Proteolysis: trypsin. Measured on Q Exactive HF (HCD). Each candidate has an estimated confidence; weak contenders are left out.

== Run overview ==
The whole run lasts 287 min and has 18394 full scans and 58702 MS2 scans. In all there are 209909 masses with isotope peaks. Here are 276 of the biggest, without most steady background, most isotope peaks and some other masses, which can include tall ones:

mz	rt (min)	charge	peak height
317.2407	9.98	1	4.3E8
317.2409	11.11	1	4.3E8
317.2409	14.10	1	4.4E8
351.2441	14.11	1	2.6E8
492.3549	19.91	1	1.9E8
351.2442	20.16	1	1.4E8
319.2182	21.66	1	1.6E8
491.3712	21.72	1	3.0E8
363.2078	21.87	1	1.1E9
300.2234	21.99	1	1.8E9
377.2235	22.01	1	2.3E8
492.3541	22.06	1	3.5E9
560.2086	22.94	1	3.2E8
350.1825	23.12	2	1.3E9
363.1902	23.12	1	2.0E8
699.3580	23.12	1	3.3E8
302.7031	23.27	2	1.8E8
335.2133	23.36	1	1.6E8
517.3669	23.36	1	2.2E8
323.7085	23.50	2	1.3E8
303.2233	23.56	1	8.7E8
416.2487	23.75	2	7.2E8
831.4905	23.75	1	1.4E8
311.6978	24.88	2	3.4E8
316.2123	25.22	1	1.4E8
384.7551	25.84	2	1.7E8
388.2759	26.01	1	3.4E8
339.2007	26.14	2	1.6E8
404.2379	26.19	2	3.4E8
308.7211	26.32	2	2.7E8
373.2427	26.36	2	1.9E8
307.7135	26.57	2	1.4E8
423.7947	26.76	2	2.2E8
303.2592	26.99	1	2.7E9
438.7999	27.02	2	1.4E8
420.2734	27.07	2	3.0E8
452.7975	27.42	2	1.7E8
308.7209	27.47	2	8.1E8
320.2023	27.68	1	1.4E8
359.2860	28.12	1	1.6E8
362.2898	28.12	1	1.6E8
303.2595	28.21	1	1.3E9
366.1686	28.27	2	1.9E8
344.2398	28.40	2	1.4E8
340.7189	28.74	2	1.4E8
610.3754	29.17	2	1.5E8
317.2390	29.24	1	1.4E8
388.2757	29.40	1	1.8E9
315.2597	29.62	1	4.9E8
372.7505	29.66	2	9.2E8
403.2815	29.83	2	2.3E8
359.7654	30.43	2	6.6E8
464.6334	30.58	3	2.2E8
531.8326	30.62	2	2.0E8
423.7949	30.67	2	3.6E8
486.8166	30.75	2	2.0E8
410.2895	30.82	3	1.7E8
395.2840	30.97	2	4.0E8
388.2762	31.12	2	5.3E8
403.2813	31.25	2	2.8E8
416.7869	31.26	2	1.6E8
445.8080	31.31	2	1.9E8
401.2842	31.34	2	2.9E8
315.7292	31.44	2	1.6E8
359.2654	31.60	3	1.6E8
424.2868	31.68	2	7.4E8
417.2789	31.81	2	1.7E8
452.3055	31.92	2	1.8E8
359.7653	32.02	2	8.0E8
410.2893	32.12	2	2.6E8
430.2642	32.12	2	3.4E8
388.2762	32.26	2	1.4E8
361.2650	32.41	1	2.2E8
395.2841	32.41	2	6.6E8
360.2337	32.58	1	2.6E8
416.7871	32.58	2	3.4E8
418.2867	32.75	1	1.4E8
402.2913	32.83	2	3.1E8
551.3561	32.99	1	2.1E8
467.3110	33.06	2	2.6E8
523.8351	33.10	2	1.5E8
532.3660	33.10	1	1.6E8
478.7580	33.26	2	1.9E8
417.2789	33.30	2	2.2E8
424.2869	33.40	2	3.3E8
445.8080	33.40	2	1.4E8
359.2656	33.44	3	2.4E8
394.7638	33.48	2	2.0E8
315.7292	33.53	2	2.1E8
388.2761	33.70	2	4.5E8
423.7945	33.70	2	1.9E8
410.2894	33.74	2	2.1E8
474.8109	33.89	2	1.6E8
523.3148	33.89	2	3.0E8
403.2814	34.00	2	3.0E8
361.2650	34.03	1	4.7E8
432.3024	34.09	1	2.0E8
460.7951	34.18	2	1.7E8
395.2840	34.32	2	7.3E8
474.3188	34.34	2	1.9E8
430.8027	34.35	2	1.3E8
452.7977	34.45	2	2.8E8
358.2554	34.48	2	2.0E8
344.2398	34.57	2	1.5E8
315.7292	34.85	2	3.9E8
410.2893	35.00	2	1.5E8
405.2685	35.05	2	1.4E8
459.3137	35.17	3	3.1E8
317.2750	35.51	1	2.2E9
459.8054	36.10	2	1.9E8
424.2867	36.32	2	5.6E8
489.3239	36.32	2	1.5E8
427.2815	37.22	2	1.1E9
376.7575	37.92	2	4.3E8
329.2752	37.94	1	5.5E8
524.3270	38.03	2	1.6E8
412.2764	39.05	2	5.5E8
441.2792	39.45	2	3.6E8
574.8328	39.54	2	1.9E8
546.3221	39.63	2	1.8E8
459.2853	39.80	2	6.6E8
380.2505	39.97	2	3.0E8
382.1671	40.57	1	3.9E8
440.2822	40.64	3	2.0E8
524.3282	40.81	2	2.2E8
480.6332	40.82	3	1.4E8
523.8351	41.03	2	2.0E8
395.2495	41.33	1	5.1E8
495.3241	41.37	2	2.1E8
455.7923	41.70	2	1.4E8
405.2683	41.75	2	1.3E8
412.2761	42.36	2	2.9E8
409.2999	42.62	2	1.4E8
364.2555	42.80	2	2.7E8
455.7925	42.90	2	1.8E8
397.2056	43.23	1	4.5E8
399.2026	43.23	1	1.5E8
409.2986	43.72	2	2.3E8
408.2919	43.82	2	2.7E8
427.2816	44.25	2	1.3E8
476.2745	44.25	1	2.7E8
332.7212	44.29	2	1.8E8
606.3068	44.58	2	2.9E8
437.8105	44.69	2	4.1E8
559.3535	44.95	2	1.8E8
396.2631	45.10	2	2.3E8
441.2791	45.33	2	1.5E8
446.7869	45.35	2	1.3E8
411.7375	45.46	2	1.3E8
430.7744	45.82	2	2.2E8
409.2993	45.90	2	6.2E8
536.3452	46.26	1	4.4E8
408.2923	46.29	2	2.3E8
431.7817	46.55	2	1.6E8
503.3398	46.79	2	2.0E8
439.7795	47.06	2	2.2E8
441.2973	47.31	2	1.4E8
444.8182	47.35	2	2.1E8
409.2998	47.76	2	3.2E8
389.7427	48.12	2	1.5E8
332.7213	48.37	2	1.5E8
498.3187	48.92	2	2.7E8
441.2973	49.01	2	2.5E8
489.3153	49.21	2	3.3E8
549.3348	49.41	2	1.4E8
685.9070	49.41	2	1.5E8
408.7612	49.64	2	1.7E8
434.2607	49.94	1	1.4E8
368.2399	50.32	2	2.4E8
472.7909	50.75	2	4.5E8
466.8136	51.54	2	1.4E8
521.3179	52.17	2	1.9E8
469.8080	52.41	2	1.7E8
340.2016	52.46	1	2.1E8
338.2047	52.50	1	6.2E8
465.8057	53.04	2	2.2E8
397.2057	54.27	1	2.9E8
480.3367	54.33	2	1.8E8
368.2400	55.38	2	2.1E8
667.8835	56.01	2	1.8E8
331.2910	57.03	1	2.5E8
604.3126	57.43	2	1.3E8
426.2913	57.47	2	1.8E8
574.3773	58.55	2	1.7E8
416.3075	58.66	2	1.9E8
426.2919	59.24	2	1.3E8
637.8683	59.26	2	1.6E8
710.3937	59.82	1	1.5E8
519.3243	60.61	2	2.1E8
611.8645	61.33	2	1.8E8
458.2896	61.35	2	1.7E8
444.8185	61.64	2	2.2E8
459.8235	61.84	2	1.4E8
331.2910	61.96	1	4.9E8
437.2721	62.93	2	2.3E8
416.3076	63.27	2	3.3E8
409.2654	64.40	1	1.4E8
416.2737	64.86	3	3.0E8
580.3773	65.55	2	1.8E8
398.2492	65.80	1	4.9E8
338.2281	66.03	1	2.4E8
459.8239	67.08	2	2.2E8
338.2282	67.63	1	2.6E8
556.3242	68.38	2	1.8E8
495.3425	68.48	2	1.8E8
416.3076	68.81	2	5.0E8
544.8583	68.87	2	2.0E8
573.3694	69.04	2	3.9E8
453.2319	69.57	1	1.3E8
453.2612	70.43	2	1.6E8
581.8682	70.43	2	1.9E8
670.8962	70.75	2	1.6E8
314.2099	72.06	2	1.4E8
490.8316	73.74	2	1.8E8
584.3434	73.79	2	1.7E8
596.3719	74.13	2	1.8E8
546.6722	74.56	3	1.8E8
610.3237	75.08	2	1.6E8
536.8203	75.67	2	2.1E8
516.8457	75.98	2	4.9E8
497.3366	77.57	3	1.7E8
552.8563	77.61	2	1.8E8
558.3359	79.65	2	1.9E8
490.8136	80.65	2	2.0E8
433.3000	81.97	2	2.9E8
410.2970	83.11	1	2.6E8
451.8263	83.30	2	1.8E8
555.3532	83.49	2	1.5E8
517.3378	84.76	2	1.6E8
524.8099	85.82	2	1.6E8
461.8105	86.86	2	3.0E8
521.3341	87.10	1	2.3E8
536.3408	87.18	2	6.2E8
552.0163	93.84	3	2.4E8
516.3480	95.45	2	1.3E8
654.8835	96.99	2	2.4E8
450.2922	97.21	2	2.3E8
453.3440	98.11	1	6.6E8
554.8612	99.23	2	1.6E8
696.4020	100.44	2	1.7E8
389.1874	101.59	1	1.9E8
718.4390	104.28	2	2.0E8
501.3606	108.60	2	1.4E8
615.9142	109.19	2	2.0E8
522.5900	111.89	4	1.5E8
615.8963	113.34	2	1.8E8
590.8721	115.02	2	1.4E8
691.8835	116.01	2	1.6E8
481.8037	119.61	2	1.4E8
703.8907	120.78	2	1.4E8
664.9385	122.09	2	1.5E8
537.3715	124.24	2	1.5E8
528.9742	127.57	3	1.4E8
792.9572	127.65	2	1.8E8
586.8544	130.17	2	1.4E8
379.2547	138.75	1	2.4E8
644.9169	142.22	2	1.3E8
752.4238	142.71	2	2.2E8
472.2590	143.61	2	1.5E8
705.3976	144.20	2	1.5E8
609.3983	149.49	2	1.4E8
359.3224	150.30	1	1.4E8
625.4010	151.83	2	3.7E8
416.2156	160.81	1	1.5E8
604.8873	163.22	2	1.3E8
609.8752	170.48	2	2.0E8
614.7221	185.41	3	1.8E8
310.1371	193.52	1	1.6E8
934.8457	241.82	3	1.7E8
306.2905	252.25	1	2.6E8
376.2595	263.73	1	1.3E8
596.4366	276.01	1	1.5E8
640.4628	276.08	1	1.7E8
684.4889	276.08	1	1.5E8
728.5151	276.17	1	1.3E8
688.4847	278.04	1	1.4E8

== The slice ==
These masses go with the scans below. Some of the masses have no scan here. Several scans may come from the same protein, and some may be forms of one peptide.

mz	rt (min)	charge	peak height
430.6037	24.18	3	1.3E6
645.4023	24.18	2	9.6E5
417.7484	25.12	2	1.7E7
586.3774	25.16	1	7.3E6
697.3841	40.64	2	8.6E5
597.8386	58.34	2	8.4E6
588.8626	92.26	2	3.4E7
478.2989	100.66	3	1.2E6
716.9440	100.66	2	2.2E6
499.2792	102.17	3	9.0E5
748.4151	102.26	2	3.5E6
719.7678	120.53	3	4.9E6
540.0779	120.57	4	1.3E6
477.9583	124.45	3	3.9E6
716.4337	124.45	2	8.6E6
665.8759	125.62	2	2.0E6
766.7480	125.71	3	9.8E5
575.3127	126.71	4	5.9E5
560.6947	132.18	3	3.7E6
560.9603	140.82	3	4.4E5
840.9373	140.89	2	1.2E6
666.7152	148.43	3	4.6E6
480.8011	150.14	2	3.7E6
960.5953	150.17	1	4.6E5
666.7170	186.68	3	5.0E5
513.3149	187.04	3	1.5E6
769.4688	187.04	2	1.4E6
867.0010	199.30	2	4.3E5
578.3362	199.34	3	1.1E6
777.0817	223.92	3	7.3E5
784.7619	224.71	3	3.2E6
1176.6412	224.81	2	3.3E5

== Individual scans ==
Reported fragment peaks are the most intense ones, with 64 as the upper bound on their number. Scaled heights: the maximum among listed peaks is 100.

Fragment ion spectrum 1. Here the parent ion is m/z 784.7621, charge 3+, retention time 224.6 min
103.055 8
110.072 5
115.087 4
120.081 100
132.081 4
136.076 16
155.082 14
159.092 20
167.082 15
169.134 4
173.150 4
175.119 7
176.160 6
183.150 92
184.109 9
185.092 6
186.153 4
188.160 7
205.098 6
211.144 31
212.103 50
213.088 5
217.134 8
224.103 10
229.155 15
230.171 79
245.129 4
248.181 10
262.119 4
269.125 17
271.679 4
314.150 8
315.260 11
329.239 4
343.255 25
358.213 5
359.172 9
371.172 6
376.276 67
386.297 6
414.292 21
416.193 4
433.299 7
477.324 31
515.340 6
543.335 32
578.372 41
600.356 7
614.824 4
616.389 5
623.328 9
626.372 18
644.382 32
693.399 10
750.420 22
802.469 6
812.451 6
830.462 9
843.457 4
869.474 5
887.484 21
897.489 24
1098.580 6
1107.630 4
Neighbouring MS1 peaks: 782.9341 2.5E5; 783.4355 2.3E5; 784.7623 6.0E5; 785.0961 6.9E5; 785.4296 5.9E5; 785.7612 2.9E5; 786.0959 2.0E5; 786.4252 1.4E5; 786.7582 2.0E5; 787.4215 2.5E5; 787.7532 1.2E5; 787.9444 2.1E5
Assigned peaks: 376.276 = y1+ +K[TMT6plex] | 477.324 = y2+ +T | 578.372 = y3+ +T | 693.399 = y4+ +D | 750.420 = y5+ +G | 897.489 = y6+ +F | 1107.630 = y8+ +PI | 343.255 = b1+ +[TMT6plex]-L | 414.292 = b2+ +A | 543.335 = b3+ +E | 644.382 = b4+ +T | 830.462 = b5+ +W | 887.484 = b6+ +G | 1098.580 = b8+ +PN | 626.372 = b4-H2O+ | 812.451 = b5-H2O+ | 869.474 = b6-H2O+ | 315.260 = a1+ | 386.297 = a2+ | 515.340 = a3+ | 616.389 = a4+ | 802.469 = a5+ | 155.082 = internal-GP | 183.150 = internal-PI-CO | 184.109 = internal-PN-CO | 205.098 = internal-FG | 211.144 = internal-PI | 212.103 = internal-PN | 217.134 = internal-FP-CO | 245.129 = internal-FP | 262.119 = internal-NF | 269.125 = internal-GPN | 358.213 = internal-FPI | 359.172 = internal-PNF | 416.193 = internal-GPNF | 120.081 = imm F | 159.092 = imm W | 230.171 = whole tag
Leading candidate: [TMT6plex]-LAETWGPNFPIFGDTTK[TMT6plex]
Estimated probability: 99%

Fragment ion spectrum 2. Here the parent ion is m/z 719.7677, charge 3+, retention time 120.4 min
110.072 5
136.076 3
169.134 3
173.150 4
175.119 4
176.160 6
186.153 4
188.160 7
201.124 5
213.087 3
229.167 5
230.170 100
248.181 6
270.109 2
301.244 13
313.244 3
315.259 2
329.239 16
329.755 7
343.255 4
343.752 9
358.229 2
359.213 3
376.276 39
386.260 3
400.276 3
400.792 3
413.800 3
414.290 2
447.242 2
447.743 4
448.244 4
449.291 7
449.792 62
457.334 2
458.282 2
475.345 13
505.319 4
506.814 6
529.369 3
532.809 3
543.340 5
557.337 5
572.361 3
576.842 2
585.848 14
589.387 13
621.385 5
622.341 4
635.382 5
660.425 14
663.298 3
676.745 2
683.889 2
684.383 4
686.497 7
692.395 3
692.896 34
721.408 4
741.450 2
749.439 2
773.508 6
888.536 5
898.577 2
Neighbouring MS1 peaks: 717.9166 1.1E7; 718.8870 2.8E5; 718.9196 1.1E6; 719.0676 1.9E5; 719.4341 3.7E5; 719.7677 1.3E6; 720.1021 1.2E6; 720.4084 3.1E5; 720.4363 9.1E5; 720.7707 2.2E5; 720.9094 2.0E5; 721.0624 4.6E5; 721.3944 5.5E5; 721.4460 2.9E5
Assigned peaks: 376.276 = y1+ +K[TMT6plex] | 475.345 = y2+ +V | 589.387 = y3+ +N | 660.425 = y4+ +A | 773.508 = y5+ +L | 888.536 = y6+ +D | 329.239 = b1+ +[TMT6plex]-V | 686.497 = b2+ +K[TMT6plex] | 343.752 = b2++ | 898.577 = b4+ +PD | 449.792 = b4++ | 506.814 = b5++ +N | 557.337 = b6++ +T | 585.848 = b7++ +G | 635.382 = b8++ +V | 692.896 = b9++ +D | 749.439 = b10++ +L | 457.334 = y2-H2O+ | 572.361 = y3-NH3+ | 576.842 = b7-H2O++ | 683.889 = b9-H2O++ | 684.383 = b9-NH3++ | 301.244 = a1+ | 213.087 = internal-PD | 230.170 = whole tag
Leading candidate: [TMT6plex]-VK[TMT6plex]PDNTGVDLANVK[TMT6plex]
Estimated probability: 99%

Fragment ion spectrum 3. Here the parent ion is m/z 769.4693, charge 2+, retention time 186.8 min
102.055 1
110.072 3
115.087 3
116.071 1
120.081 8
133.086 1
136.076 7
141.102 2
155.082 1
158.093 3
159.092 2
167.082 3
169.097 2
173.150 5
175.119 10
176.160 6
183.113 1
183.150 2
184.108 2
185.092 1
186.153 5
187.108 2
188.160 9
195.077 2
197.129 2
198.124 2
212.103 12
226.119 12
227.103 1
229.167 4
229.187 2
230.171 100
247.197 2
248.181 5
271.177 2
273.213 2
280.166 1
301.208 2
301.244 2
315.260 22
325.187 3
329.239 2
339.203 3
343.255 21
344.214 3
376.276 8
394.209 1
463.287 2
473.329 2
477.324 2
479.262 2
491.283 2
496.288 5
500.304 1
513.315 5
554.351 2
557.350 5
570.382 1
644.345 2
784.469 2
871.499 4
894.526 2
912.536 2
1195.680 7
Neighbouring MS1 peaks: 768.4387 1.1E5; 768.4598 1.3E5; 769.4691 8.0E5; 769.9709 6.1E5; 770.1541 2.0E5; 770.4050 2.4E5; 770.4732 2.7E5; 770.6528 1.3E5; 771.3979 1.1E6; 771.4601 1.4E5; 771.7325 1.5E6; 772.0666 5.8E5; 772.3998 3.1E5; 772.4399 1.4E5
Assigned peaks: 175.119 = y1+ +R | 513.315 = y4+ +PQL | 784.469 = y7+ +ASI | 871.499 = y8+ +S | 1195.680 = y11+ +PNI | 343.255 = b1+ +[TMT6plex]-L | 554.351 = b3+ +PN | 912.536 = b7+ | 158.093 = y1-NH3+ | 271.177 = y2-NH3+ | 496.288 = y4-NH3+ | 894.526 = b7-H2O+ | 315.260 = a1+ | 325.187 = internal-PNI | 339.203 = internal-IPQ | 230.171 = whole tag
Leading candidate: [TMT6plex]-LPNISASIPQLR
Estimated probability: 99%

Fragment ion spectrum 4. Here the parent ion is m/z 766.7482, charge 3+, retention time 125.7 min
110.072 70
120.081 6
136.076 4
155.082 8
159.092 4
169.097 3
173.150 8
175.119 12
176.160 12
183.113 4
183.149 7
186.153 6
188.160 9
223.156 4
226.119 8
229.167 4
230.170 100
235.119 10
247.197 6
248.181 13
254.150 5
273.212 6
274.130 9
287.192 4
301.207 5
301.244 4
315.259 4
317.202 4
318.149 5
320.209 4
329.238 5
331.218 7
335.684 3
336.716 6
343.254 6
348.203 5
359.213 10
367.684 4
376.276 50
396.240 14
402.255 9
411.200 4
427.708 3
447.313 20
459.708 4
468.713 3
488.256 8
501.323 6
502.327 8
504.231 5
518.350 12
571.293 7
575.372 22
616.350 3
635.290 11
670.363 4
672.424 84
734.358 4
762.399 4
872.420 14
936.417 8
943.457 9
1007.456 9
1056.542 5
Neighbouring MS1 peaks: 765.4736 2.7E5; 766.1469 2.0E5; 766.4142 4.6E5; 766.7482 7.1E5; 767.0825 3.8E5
Assigned peaks: 376.276 = y1+ +K[TMT6plex] | 447.313 = y2+ +A | 518.350 = y3+ +A | 575.372 = y4+ +G | 672.424 = y5+ +P | 336.716 = y5++ | 359.213 = b1+ +[TMT6plex]-E | 488.256 = b2+ +E | 635.290 = b3+ +M[Oxidation] | 734.358 = b4+ +V | 936.417 = b6+ +SD | 1007.456 = b7+ +A | 501.323 = y3-NH3+ | 571.293 = b3-CH4SO+ | 670.363 = b4-CH4SO+ | 872.420 = b6-CH4SO+ | 943.457 = b7-CH4SO+ | 1056.542 = b8-CH4SO+ | 331.218 = a1+ | 155.082 = internal-PG | 169.097 = internal-AP | 226.119 = internal-PGA | 235.119 = internal-HP | 348.203 = internal-PLH | 110.072 = imm H | 230.170 = whole tag | 502.327 = y3-NH3+ isotope
Leading candidate: [TMT6plex]-EEM[Oxidation]VSDALSAPLHPGAAK[TMT6plex] as its M+1 isotope
Estimated probability: 99%

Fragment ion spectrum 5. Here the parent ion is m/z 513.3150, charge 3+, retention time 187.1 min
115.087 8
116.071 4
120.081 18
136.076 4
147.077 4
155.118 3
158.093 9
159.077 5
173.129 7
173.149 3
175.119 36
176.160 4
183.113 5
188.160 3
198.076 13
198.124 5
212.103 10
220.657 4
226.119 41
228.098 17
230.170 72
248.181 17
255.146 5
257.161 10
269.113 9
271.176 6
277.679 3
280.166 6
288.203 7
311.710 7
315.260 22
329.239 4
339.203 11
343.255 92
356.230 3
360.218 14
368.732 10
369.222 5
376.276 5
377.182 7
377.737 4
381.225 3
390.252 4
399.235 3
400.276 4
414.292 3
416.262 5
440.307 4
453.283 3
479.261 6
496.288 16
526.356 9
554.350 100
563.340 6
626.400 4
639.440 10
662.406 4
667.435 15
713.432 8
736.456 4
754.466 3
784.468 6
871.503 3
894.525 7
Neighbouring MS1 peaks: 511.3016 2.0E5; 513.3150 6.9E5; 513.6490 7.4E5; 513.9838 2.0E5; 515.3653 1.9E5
Same neutral mass as scan 3, in a different charge state and at about the same time. Recurring here: scan 3's b1+, b3+, y1+, y7+ and y8+.
Assigned peaks: 175.119 = y1+ +R | 288.203 = y2+ +L | 416.262 = y3+ +Q | 257.161 = y4++ +P | 626.400 = y5+ +I | 713.432 = y6+ +S | 784.468 = y7+ +A | 871.503 = y8+ +S | 343.255 = b1+ +[TMT6plex]-L | 440.307 = b2+ +P | 554.350 = b3+ +N | 667.435 = b4+ +I | 754.466 = b5+ +S | 158.093 = y1-NH3+ | 271.176 = y2-NH3+ | 399.235 = y3-NH3+ | 496.288 = y4-NH3+ | 736.456 = b5-H2O+ | 894.525 = b7-H2O+ | 315.260 = a1+ | 526.356 = a3+ | 639.440 = a4+ | 159.077 = internal-SA | 198.124 = internal-PQ-CO | 212.103 = internal-PN | 226.119 = internal-PQ | 339.203 = internal-IPQ | 230.170 = whole tag
Leading candidate: [TMT6plex]-LPNISASIPQLR
Estimated probability: 99%

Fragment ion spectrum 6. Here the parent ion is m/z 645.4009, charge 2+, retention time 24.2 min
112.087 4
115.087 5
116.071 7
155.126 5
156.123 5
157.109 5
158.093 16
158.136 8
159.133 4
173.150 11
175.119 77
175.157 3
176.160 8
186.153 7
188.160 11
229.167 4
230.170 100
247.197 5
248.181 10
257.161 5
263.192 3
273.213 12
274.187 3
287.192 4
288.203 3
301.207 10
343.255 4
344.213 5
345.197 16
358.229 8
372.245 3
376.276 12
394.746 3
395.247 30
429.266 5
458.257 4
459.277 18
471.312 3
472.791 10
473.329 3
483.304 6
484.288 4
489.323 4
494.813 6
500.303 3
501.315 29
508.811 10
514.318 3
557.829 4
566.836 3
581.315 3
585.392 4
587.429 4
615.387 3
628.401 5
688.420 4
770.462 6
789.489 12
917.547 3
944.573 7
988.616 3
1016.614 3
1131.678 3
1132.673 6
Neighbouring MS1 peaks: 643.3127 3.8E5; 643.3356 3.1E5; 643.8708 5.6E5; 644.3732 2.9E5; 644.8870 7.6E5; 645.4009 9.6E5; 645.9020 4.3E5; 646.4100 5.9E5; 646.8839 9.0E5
Assigned peaks: 175.119 = y1+ +R | 274.187 = y2+ +V | 501.315 = y4+ +QV | 587.429 = b1+ +[TMT6plex]-K[TMT6plex] | 789.489 = b3+ +SD | 917.547 = b4+ +Q | 459.277 = b4++ | 1016.614 = b5+ +V | 508.811 = b5++ | 157.109 = y1-H2O+ | 158.093 = y1-NH3+ | 257.161 = y2-NH3+ | 483.304 = y4-H2O+ | 484.288 = y4-NH3+ | 500.303 = b5-NH3++ | 988.616 = a5+ | 112.087 = imm R-NH3 | 230.170 = whole tag
Leading candidate: [TMT6plex]-K[TMT6plex]SDQVVR
Estimated probability: 95%

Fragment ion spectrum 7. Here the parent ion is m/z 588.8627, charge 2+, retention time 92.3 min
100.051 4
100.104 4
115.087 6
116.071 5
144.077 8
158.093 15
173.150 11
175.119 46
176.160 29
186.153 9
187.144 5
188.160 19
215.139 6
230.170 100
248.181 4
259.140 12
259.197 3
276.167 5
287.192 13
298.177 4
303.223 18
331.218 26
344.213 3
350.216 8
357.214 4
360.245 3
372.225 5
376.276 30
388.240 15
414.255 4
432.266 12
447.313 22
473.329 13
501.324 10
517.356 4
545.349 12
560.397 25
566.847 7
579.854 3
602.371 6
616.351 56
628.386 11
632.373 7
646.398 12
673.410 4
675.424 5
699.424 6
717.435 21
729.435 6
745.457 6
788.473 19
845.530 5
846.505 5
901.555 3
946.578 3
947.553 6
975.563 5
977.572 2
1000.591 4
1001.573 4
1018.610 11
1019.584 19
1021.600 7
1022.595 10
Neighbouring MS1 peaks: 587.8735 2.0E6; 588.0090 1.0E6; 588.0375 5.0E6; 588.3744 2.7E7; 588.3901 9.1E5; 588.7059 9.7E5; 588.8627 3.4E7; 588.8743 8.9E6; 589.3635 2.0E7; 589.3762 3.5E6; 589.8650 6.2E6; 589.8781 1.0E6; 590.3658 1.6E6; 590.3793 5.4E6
Assigned peaks: 175.119 = y1+ +R | 276.167 = y2+ +T | 632.373 = y6+ | 745.457 = y7+ +L | 846.505 = y8+ +T | 331.218 = b1+ +[TMT6plex]-T | 432.266 = b2+ +T | 545.349 = b3+ +L | 646.398 = b4+ +T | 717.435 = b5+ +A | 788.473 = b6+ +A | 901.555 = b7+ +L | 158.093 = y1-NH3+ | 259.140 = y2-NH3+ | 372.225 = y3-NH3+ | 414.255 = b2-H2O+ | 628.386 = b4-H2O+ | 699.424 = b5-H2O+ | 303.223 = a1+ | 517.356 = a3+ | 579.854 = parent-H2O++ | 357.214 = internal-LTAA | 230.170 = whole tag
Leading candidate: [TMT6plex]-TTLTAALTR
Estimated probability: 99%

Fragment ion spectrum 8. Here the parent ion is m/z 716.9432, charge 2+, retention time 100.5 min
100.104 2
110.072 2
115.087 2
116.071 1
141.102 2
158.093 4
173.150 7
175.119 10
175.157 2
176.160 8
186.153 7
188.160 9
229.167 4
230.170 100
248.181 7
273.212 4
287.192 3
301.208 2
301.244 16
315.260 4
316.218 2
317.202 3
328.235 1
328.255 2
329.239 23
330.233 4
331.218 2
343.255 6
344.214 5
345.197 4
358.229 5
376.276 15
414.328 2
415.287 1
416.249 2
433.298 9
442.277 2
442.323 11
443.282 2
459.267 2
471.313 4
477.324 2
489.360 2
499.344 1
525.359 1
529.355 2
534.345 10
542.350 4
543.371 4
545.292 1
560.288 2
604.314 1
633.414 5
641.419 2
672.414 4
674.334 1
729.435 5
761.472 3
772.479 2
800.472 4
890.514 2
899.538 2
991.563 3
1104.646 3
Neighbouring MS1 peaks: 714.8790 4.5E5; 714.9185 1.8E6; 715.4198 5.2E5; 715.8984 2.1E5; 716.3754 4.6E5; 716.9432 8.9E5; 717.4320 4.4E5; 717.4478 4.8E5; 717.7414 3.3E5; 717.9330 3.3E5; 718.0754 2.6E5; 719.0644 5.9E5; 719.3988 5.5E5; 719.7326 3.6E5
Assigned peaks: 376.276 = y1+ +K[TMT6plex] | 433.298 = y2+ +G | 534.345 = y3+ +T | 633.414 = y4+ +V | 761.472 = y6+ +GA | 890.514 = y7+ +E | 991.563 = y8+ +T | 1104.646 = y9+ +L | 329.239 = b1+ +[TMT6plex]-V | 442.323 = b2+ +L | 543.371 = b3+ +T | 672.414 = b4+ +E | 729.435 = b5+ +G | 800.472 = b6+ +A | 899.538 = b7+ +V | 415.287 = y2-H2O+ | 344.214 = y5-NH3++ | 525.359 = b3-H2O+ | 301.244 = a1+ | 414.328 = a2+ | 772.479 = a6+ | 230.170 = whole tag
Leading candidate: [TMT6plex]-VLTEGAVTGK[TMT6plex]
Estimated probability: 99%

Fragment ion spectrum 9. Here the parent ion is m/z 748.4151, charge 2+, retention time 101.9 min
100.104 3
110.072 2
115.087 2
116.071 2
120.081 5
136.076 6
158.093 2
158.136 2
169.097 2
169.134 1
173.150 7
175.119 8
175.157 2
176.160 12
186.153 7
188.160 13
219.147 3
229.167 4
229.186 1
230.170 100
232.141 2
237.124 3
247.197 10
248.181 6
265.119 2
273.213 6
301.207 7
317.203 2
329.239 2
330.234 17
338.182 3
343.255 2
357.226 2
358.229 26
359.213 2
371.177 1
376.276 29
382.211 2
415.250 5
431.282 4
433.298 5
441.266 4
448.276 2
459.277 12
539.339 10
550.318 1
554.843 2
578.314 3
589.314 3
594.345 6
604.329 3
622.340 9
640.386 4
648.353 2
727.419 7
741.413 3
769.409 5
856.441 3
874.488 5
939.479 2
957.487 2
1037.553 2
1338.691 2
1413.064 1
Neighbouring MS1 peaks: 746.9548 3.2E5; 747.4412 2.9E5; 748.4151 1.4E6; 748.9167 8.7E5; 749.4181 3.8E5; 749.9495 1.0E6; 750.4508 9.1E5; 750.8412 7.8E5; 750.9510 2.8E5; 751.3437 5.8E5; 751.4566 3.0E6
Assigned peaks: 376.276 = y1+ +K[TMT6plex] | 539.339 = y2+ +Y | 640.386 = y3+ +T | 727.419 = y4+ +S | 874.488 = y5+ +F | 1037.553 = y6+ +Y | 358.229 = b1+ +[TMT6plex]-Q | 459.277 = b2+ +T | 622.340 = b3+ +Y | 769.409 = b4+ +F | 856.441 = b5+ +S | 957.487 = b6+ +T | 441.266 = b2-H2O+ | 604.329 = b3-H2O+ | 939.479 = b6-H2O+ | 330.234 = a1+ | 431.282 = a2+ | 594.345 = a3+ | 741.413 = a4+ | 120.081 = imm F | 136.076 = imm Y | 230.170 = whole tag
Leading candidate: [TMT6plex]-QTYFSTYK[TMT6plex]
Estimated probability: 99%

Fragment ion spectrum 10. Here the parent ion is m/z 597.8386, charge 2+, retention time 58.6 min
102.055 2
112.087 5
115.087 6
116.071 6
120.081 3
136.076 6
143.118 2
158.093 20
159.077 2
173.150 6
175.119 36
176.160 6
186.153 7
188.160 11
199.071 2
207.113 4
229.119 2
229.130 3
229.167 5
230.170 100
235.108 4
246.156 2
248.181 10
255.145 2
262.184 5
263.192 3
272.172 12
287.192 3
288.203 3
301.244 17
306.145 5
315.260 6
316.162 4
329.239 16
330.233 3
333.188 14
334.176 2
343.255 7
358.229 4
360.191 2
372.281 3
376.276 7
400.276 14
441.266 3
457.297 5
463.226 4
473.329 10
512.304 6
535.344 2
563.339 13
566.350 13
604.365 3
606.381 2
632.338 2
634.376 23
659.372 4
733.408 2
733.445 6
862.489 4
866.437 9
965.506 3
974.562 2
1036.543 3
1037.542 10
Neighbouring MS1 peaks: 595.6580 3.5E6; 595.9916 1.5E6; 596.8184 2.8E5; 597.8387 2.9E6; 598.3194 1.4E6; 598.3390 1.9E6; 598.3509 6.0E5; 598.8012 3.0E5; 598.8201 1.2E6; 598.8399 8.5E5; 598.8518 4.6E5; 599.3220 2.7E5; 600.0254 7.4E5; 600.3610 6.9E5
Assigned peaks: 175.119 = y1+ +R | 246.156 = y2+ +A | 333.188 = y3+ +S | 632.338 = y6+ +AVE | 866.437 = y8+ +AY | 329.239 = b1+ +[TMT6plex]-V | 400.276 = b2+ +A | 563.339 = b3+ +Y | 634.376 = b4+ +A | 733.445 = b5+ +V | 862.489 = b6+ +E | 158.093 = y1-NH3+ | 229.130 = y2-NH3+ | 316.162 = y3-NH3+ | 301.244 = a1+ | 372.281 = a2+ | 535.344 = a3+ | 606.381 = a4+ | 306.145 = internal-AYA | 334.176 = internal-YAV | 102.055 = imm E | 112.087 = imm R-NH3 | 136.076 = imm Y | 230.170 = whole tag
Leading candidate: [TMT6plex]-VAYAVESAR
Estimated probability: 99%

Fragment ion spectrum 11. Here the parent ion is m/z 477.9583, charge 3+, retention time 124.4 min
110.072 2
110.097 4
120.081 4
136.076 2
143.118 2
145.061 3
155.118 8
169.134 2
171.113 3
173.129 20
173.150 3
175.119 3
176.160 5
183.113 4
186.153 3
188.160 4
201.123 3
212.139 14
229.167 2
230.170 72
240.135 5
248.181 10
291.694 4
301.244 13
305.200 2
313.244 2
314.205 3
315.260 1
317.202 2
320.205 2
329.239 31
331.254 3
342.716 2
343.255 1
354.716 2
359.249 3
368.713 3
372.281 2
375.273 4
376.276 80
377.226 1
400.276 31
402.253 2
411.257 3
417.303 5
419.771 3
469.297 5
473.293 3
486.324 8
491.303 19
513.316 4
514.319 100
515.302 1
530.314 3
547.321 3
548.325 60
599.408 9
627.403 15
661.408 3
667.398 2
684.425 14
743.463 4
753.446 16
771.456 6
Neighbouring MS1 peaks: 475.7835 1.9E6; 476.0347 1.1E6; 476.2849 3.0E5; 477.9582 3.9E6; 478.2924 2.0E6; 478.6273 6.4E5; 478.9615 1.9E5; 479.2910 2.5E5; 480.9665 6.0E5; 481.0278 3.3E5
Assigned peaks: 376.276 = y1+ +K[TMT6plex] | 491.303 = y2+ +D | 548.325 = y3+ +G | 661.408 = y4+ +L | 329.239 = b1+ +[TMT6plex]-V | 400.276 = b2+ +A | 514.319 = b3+ +N | 627.403 = b4+ +L | 684.425 = b5+ +G | 771.456 = b6+ +S | 359.249 = y1-NH3+ | 473.293 = y2-H2O+ | 530.314 = y3-H2O+ | 667.398 = b5-NH3+ | 753.446 = b6-H2O+ | 301.244 = a1+ | 372.281 = a2+ | 486.324 = a3+ | 599.408 = a4+ | 743.463 = a6+ | 143.118 = internal-LG-CO | 145.061 = internal-GS | 171.113 = internal-LG | 173.129 = internal-SL-CO | 183.113 = internal-SL-H2O | 201.123 = internal-SL | 230.170 = whole tag
Leading candidate: [TMT6plex]-VANLGSLGDK[TMT6plex]
Estimated probability: 99%

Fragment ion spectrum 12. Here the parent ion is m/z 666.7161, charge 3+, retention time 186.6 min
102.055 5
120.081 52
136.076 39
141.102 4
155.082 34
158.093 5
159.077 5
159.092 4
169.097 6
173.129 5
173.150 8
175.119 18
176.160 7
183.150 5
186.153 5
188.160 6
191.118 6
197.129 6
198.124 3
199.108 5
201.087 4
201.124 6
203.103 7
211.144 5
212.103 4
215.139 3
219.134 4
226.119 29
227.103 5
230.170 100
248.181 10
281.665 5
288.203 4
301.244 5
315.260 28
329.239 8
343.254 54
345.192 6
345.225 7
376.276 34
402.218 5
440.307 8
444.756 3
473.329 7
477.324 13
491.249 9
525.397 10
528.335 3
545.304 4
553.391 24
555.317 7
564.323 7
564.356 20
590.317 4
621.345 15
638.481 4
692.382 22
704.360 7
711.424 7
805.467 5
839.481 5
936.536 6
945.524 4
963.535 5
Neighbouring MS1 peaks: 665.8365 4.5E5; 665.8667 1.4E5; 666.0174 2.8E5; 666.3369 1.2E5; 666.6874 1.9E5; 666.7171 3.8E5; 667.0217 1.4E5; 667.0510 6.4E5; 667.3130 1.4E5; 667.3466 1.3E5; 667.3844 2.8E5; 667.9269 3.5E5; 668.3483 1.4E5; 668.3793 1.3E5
Assigned peaks: 376.276 = y1+ +K[TMT6plex] | 477.324 = y2+ +T | 564.356 = y3+ +S | 711.424 = y4+ +F | 329.239 = b1+ +[TMT6plex]-V | 621.345 = b3+ +YE | 692.382 = b4+ +A | 805.467 = b5+ +I | 963.535 = b7+ +TG | 945.524 = b7-H2O+ | 301.244 = a1+ | 226.119 = internal-GAP | 102.055 = imm E | 120.081 = imm F | 136.076 = imm Y | 230.170 = whole tag
Leading candidate: [TMT6plex]-VYEAITGAPGVFSTK[TMT6plex]
Estimated probability: 98%

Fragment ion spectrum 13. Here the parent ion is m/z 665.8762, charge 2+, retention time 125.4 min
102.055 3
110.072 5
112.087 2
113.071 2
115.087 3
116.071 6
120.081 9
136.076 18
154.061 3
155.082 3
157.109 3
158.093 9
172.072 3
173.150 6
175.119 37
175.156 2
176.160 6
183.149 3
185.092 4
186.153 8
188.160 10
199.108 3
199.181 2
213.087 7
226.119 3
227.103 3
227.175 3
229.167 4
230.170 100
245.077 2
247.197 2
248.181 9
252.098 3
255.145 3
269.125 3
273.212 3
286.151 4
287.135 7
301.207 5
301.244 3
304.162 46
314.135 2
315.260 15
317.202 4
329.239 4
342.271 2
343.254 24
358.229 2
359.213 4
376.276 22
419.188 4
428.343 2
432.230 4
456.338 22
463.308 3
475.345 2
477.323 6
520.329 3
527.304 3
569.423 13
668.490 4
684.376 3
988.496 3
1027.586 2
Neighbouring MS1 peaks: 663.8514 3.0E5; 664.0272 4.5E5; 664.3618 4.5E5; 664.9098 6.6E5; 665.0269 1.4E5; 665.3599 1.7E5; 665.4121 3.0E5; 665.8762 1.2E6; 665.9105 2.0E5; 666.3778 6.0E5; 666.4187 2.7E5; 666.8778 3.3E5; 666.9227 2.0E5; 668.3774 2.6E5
Assigned peaks: 175.119 = y1+ +R | 304.162 = y2+ +E | 419.188 = y3+ +D | 988.496 = y8+ | 343.254 = b1+ +[TMT6plex]-I | 456.338 = b2+ +L | 569.423 = b3+ +I | 668.490 = b4+ +V | 1027.586 = b7+ +EDD | 157.109 = y1-H2O+ | 158.093 = y1-NH3+ | 286.151 = y2-H2O+ | 287.135 = y2-NH3+ | 315.260 = a1+ | 428.343 = a2+ | 102.055 = imm E | 112.087 = imm R-NH3 | 230.170 = whole tag
Leading candidate: [TMT6plex]-ILIVEDDER
Estimated probability: 99%

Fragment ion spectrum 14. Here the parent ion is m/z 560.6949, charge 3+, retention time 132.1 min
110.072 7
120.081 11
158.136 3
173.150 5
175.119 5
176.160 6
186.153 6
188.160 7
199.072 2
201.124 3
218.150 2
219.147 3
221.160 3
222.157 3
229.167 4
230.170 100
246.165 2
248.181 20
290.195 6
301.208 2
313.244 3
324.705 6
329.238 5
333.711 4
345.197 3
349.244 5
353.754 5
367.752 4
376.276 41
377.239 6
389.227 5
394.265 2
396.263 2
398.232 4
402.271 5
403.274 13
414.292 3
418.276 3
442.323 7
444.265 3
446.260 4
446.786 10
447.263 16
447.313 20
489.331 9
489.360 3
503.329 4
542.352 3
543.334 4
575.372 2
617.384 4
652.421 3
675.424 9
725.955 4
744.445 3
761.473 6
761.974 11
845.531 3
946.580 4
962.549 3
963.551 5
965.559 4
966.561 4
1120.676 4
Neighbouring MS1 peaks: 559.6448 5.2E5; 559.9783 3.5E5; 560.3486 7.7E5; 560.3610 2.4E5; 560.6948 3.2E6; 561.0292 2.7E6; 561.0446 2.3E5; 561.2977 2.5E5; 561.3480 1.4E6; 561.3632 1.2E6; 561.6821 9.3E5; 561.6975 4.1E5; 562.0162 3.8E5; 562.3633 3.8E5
Assigned peaks: 376.276 = y1+ +K[TMT6plex] | 447.313 = y2+ +A | 675.424 = y4+ +DI | 845.531 = y6+ +GL | 946.580 = y7+ +T | 652.421 = y8++ +K[TMT6plex] | 377.239 = b1+ +[TMT6plex]-F | 367.752 = b2++ +K[TMT6plex] | 418.276 = b3++ +T | 446.786 = b4++ +G | 503.329 = b5++ +L | 1120.676 = b6+ +D | 617.384 = b7++ +I | 349.244 = a1+ | 120.081 = imm F | 230.170 = whole tag
Leading candidate: [TMT6plex]-FK[TMT6plex]TGLDIAK[TMT6plex]
Estimated probability: 99%

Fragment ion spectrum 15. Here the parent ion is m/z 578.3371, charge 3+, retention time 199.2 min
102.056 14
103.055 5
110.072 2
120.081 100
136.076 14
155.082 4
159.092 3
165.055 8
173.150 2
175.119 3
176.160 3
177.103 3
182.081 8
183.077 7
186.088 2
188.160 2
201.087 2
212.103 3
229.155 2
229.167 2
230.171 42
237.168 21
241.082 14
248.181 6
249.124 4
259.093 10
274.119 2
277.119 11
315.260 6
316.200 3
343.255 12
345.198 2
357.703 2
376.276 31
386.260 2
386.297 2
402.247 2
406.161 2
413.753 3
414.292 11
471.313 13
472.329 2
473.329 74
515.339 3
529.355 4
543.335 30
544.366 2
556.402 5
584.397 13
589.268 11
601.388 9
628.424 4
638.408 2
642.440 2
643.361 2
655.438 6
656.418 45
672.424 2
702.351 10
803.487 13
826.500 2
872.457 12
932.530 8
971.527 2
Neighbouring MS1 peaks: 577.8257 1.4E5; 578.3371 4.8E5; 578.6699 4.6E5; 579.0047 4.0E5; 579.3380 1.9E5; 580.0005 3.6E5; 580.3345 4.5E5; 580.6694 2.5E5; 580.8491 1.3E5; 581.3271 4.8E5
Assigned peaks: 376.276 = y1+ +K[TMT6plex] | 473.329 = y2+ +P | 237.168 = y2++ | 544.366 = y3+ +A | 601.388 = y4+ +G | 672.424 = y5+ +A | 343.255 = b1+ +[TMT6plex]-L | 414.292 = b2+ +A | 543.335 = b3+ +E | 656.418 = b4+ +L | 803.487 = b5+ +F | 932.530 = b6+ +E | 638.408 = b4-H2O+ | 315.260 = a1+ | 386.297 = a2+ | 515.339 = a3+ | 628.424 = a4+ | 183.077 = internal-AE-H2O | 201.087 = internal-AE | 241.082 = internal-EE-H2O | 249.124 = internal-FE-CO | 259.093 = internal-EE | 277.119 = internal-FE | 406.161 = internal-FEE | 102.056 = imm E | 120.081 = imm F | 230.171 = whole tag
Leading candidate: [TMT6plex]-LAELFEEAGAPK[TMT6plex]
Estimated probability: 99%

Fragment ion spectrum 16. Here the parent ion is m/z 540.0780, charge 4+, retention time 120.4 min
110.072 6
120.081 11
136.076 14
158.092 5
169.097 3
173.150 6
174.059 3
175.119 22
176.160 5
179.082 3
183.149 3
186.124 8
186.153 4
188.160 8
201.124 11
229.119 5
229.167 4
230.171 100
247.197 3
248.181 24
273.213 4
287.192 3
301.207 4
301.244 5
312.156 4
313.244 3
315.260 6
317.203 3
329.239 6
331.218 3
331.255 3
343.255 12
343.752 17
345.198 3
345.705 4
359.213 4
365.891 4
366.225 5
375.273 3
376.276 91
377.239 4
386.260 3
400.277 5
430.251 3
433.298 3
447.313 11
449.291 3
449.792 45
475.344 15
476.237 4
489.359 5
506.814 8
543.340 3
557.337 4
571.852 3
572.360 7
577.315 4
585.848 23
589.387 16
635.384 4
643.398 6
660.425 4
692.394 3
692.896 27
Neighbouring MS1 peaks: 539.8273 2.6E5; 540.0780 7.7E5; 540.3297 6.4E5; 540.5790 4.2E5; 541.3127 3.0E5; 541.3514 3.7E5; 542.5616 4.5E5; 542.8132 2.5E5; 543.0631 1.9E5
The same neutral mass as scan 2, at another charge and at about the same time. The peaks in common include that scan's b6++, b7++, b8++, b9++, y1+, y2+, y3+ and y4+.
Assigned peaks: 376.276 = y1+ +K[TMT6plex] | 475.344 = y2+ +V | 589.387 = y3+ +N | 660.425 = y4+ +A | 329.239 = b1+ +[TMT6plex]-V | 343.752 = b2++ +K[TMT6plex] | 449.792 = b4++ +PD | 506.814 = b5++ +N | 557.337 = b6++ +T | 585.848 = b7++ +G | 635.384 = b8++ +V | 692.896 = b9++ +D | 572.360 = y3-NH3+ | 643.398 = y4-NH3+ | 301.244 = a1+ | 201.124 = internal-DL-CO | 229.119 = internal-DL | 230.171 = whole tag
Leading candidate: [TMT6plex]-VK[TMT6plex]PDNTGVDLANVK[TMT6plex]
Estimated probability: 99%

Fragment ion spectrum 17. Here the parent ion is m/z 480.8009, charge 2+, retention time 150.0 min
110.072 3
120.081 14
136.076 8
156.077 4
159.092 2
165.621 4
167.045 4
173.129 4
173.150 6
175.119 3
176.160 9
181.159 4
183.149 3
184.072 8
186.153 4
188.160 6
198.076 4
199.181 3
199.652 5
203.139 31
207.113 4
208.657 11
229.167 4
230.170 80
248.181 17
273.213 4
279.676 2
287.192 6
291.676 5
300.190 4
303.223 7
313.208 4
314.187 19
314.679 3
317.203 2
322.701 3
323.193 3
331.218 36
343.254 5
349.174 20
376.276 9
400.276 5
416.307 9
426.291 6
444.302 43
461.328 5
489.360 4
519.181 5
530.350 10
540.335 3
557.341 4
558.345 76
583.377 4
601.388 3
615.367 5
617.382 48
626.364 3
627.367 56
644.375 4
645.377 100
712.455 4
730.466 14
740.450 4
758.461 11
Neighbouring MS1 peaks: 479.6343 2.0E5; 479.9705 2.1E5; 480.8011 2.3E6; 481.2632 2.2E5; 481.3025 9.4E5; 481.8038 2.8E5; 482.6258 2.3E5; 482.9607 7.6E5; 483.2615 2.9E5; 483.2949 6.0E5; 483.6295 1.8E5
Assigned peaks: 203.139 = y2+ +IA | 331.218 = b1+ +[TMT6plex]-T | 444.302 = b2+ +I | 558.345 = b3+ +N | 645.377 = b4+ +S | 758.461 = b5+ +L | 426.291 = b2-H2O+ | 540.335 = b3-H2O+ | 627.367 = b4-H2O+ | 740.450 = b5-H2O+ | 303.223 = a1+ | 416.307 = a2+ | 530.350 = a3+ | 617.382 = a4+ | 730.466 = a5+ | 230.170 = whole tag
Leading candidate: [TMT6plex]-TINSLIA
Estimated probability: 90%

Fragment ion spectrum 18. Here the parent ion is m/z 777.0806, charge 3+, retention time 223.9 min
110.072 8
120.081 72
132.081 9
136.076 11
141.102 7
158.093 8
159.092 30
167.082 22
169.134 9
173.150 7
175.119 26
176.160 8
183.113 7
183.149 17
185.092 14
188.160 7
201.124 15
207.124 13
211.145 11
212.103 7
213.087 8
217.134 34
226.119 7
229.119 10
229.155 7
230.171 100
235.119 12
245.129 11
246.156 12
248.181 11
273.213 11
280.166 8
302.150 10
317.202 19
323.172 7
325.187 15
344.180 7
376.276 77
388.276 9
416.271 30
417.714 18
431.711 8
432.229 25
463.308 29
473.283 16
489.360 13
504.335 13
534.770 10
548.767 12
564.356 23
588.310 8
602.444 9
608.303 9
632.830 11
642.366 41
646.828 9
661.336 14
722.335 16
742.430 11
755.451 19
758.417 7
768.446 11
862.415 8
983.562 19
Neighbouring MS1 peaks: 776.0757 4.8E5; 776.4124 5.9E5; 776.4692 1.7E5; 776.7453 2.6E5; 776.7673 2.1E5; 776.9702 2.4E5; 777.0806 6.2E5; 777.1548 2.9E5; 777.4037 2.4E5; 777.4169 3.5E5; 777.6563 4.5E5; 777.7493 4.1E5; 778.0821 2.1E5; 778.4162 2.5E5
Assigned peaks: 175.119 = y1+ +R | 246.156 = y2+ +A | 473.283 = y4+ +NL | 588.310 = y5+ +D | 758.417 = y7+ +GL | 317.202 = b1+ +[TMT6plex]-S | 416.271 = b2+ +V | 642.366 = b4+ +PE | 755.451 = b5+ +L | 983.562 = b7+ +LD | 158.093 = y1-NH3+ | 388.276 = a2+ | 230.171 = whole tag
Leading candidate: [TMT6plex]-SVPELLDIAQEM[Oxidation]GLDNLAR
Estimated probability: 95%

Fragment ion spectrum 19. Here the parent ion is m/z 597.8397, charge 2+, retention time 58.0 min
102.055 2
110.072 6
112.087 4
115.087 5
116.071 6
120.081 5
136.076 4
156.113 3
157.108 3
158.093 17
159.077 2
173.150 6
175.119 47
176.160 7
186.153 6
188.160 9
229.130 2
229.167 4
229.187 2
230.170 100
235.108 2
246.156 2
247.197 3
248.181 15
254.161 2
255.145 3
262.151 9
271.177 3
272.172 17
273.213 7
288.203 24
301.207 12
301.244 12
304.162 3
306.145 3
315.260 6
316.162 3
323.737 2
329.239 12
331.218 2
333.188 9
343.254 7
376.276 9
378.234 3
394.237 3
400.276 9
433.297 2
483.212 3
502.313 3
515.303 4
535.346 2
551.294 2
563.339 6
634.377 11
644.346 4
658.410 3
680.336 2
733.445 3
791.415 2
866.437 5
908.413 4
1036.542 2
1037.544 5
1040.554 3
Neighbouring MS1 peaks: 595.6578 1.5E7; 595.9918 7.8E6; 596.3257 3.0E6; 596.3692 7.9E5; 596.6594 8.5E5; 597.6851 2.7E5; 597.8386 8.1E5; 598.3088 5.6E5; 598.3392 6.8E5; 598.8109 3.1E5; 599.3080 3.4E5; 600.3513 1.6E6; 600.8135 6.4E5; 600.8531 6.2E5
Same precursor as scan 10. Recurring here: that scan's b2+, b3+, b4+, b5+, y1+, y2+, y3+ and y8+.
Assigned peaks: 175.119 = y1+ +R | 246.156 = y2+ +A | 333.188 = y3+ +S | 866.437 = y8+ | 329.239 = b1+ +[TMT6plex]-V | 400.276 = b2+ +A | 563.339 = b3+ +Y | 634.377 = b4+ +A | 733.445 = b5+ +V | 157.108 = y1-H2O+ | 158.093 = y1-NH3+ | 229.130 = y2-NH3+ | 316.162 = y3-NH3+ | 301.244 = a1+ | 535.346 = a3+ | 306.145 = internal-AYA | 102.055 = imm E | 112.087 = imm R-NH3 | 136.076 = imm Y | 230.170 = whole tag
Leading candidate: [TMT6plex]-VAYAVESAR
Estimated probability: 99%

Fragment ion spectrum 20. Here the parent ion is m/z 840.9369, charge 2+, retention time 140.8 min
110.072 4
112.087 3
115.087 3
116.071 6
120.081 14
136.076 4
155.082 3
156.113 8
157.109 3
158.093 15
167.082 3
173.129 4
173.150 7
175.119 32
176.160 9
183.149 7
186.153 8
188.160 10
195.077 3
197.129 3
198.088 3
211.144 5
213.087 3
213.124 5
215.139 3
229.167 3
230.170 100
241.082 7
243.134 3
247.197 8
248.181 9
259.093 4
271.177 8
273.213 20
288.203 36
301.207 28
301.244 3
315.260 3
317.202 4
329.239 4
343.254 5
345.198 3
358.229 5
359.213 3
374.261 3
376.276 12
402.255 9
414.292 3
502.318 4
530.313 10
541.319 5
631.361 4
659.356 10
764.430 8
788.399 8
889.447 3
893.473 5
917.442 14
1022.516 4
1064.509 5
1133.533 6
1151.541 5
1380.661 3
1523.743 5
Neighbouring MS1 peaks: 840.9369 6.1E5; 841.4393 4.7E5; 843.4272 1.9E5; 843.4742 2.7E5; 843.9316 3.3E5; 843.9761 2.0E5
Assigned peaks: 175.119 = y1+ +R | 288.203 = y2+ +L | 764.430 = y6+ | 893.473 = y7+ +E | 1022.516 = y8+ +E | 1380.661 = y11+ +TQE | 301.207 = b1+ +[TMT6plex]-A | 402.255 = b2+ +T | 530.313 = b3+ +Q | 659.356 = b4+ +E | 788.399 = b5+ +E | 917.442 = b6+ +E | 1064.509 = b7+ +F | 1151.541 = b8+ +S | 157.109 = y1-H2O+ | 158.093 = y1-NH3+ | 271.177 = y2-NH3+ | 1133.533 = b8-H2O+ | 273.213 = a1+ | 374.261 = a2+ | 502.318 = a3+ | 631.361 = a4+ | 889.447 = a6+ | 215.139 = internal-LE-CO | 241.082 = internal-EE-H2O | 243.134 = internal-LE | 259.093 = internal-EE | 112.087 = imm R-NH3 | 120.081 = imm F | 230.170 = whole tag
Leading candidate: [TMT6plex]-ATQEEEFSLELR
Estimated probability: 99%

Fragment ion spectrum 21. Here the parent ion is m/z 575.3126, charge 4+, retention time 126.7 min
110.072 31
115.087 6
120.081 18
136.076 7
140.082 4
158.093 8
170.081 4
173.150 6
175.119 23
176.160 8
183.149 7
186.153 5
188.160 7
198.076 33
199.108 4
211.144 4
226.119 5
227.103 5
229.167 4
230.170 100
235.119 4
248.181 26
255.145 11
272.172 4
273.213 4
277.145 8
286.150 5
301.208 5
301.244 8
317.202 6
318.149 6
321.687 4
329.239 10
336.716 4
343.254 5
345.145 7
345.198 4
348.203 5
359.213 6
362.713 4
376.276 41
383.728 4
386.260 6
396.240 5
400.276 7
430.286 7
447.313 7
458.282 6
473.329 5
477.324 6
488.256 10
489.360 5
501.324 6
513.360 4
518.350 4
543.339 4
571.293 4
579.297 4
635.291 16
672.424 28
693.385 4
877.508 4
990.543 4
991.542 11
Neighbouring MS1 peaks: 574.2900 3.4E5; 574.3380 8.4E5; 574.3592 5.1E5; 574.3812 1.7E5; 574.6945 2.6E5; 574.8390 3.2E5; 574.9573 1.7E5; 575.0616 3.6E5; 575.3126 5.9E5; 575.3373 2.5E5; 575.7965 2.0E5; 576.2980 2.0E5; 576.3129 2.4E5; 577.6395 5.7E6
Assigned peaks: 376.276 = y1+ +K[TMT6plex] | 447.313 = y2+ +A | 518.350 = y3+ +A | 672.424 = y5+ +PG | 336.716 = y5++ | 359.213 = b1+ +[TMT6plex]-E | 488.256 = b2+ +E | 635.291 = b3+ +M[Oxidation] | 430.286 = y2-NH3+ | 501.324 = y3-NH3+ | 571.293 = b3-CH4SO+ | 226.119 = internal-PGA | 348.203 = internal-PLH | 110.072 = imm H | 230.170 = whole tag
Leading candidate: [TMT6plex]-EEM[Oxidation]VSDALSAPLHPGAAK[TMT6plex] as its M+1 isotope
Estimated probability: 90%

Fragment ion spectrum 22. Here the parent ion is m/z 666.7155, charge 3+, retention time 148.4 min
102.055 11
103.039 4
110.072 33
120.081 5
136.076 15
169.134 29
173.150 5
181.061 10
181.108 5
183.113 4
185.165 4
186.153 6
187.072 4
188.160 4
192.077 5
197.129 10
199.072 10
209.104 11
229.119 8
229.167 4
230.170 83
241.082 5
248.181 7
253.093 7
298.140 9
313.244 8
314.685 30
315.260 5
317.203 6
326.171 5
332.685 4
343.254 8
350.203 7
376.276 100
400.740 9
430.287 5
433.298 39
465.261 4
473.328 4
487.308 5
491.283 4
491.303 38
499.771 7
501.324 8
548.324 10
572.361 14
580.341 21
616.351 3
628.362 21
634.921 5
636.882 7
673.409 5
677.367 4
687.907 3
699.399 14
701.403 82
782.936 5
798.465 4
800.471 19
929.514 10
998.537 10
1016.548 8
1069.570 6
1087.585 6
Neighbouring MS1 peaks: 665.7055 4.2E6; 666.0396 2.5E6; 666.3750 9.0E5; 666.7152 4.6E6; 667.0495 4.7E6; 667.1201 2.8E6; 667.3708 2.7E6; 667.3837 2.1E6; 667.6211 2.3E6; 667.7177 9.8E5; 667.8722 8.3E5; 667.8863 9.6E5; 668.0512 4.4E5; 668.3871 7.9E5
Assigned peaks: 376.276 = y1+ +K[TMT6plex] | 491.303 = y2+ +D | 628.362 = y3+ +H | 314.685 = y3++ | 699.399 = y4+ +A | 350.203 = y4++ | 798.465 = y5+ +V | 343.254 = b1+ +[TMT6plex]-L | 501.324 = b3+ +GT | 572.361 = b4+ +A | 701.403 = b5+ +E | 800.471 = b6+ +V | 929.514 = b7+ +E | 1016.548 = b8+ +S | 1087.585 = b9+ +A | 998.537 = b8-H2O+ | 1069.570 = b9-H2O+ | 315.260 = a1+ | 473.328 = a3+ | 673.409 = a5+ | 181.108 = internal-AH-CO | 209.104 = internal-AH | 229.119 = internal-EV | 253.093 = internal-HD | 102.055 = imm E | 110.072 = imm H | 230.170 = whole tag
Leading candidate: [TMT6plex]-LGTAEVESALVAHDK[TMT6plex]
Estimated probability: 99%

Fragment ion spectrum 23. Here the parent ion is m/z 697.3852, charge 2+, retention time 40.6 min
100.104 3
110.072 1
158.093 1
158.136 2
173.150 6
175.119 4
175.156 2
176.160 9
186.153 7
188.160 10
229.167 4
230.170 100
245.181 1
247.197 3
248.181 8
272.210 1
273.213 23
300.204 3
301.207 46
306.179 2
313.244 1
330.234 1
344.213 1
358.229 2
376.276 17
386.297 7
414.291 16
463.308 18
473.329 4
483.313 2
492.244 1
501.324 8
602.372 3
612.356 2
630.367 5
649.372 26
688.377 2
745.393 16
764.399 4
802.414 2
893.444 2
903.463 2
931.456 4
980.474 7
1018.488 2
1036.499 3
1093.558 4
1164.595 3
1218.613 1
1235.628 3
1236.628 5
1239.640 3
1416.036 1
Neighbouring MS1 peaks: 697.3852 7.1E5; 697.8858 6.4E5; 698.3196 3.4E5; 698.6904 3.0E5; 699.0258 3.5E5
Assigned peaks: 376.276 = y1+ +K[TMT6plex] | 463.308 = y2+ +S | 649.372 = y4+ +GE | 764.399 = y5+ +D | 893.444 = y6+ +E | 980.474 = y7+ +S | 1093.558 = y8+ +L | 301.207 = b1+ +[TMT6plex]-A | 414.291 = b2+ +L | 501.324 = b3+ +S | 630.367 = b4+ +E | 745.393 = b5+ +D | 802.414 = b6+ +G | 931.456 = b7+ +E | 1018.488 = b8+ +S | 483.313 = b3-H2O+ | 612.356 = b4-H2O+ | 273.213 = a1+ | 386.297 = a2+ | 473.329 = a3+ | 602.372 = a4+ | 903.463 = a7+ | 688.377 = parent-H2O++ | 230.170 = whole tag
Leading candidate: [TMT6plex]-ALSEDGESK[TMT6plex]
Estimated probability: 99%

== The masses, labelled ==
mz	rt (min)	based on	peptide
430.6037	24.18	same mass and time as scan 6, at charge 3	[TMT6plex]-K[TMT6plex]SDQVVR
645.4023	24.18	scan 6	[TMT6plex]-K[TMT6plex]SDQVVR
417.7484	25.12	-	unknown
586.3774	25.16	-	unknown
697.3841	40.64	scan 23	[TMT6plex]-ALSEDGESK[TMT6plex]
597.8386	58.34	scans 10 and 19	[TMT6plex]-VAYAVESAR
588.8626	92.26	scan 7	[TMT6plex]-TTLTAALTR
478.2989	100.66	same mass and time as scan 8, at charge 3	[TMT6plex]-VLTEGAVTGK[TMT6plex]
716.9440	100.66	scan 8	[TMT6plex]-VLTEGAVTGK[TMT6plex]
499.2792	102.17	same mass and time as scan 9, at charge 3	[TMT6plex]-QTYFSTYK[TMT6plex]
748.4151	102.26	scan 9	[TMT6plex]-QTYFSTYK[TMT6plex]
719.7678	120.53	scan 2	[TMT6plex]-VK[TMT6plex]PDNTGVDLANVK[TMT6plex]
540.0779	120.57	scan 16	[TMT6plex]-VK[TMT6plex]PDNTGVDLANVK[TMT6plex]
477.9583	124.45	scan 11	[TMT6plex]-VANLGSLGDK[TMT6plex]
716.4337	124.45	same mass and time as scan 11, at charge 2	[TMT6plex]-VANLGSLGDK[TMT6plex]
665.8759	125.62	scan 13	[TMT6plex]-ILIVEDDER
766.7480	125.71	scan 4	[TMT6plex]-EEM[Oxidation]VSDALSAPLHPGAAK[TMT6plex] as its M+1 isotope
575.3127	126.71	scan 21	[TMT6plex]-EEM[Oxidation]VSDALSAPLHPGAAK[TMT6plex] as its M+1 isotope
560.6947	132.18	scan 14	[TMT6plex]-FK[TMT6plex]TGLDIAK[TMT6plex]
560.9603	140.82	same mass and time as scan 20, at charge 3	[TMT6plex]-ATQEEEFSLELR
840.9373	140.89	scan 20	[TMT6plex]-ATQEEEFSLELR
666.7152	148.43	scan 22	[TMT6plex]-LGTAEVESALVAHDK[TMT6plex]
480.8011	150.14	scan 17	[TMT6plex]-TINSLIA
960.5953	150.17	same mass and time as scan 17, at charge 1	[TMT6plex]-TINSLIA
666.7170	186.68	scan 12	[TMT6plex]-VYEAITGAPGVFSTK[TMT6plex]
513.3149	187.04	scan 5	[TMT6plex]-LPNISASIPQLR
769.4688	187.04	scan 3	[TMT6plex]-LPNISASIPQLR
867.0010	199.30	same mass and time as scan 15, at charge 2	[TMT6plex]-LAELFEEAGAPK[TMT6plex]
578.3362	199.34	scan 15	[TMT6plex]-LAELFEEAGAPK[TMT6plex]
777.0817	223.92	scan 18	[TMT6plex]-SVPELLDIAQEM[Oxidation]GLDNLAR
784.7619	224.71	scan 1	[TMT6plex]-LAETWGPNFPIFGDTTK[TMT6plex]
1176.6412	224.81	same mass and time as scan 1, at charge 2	[TMT6plex]-LAETWGPNFPIFGDTTK[TMT6plex]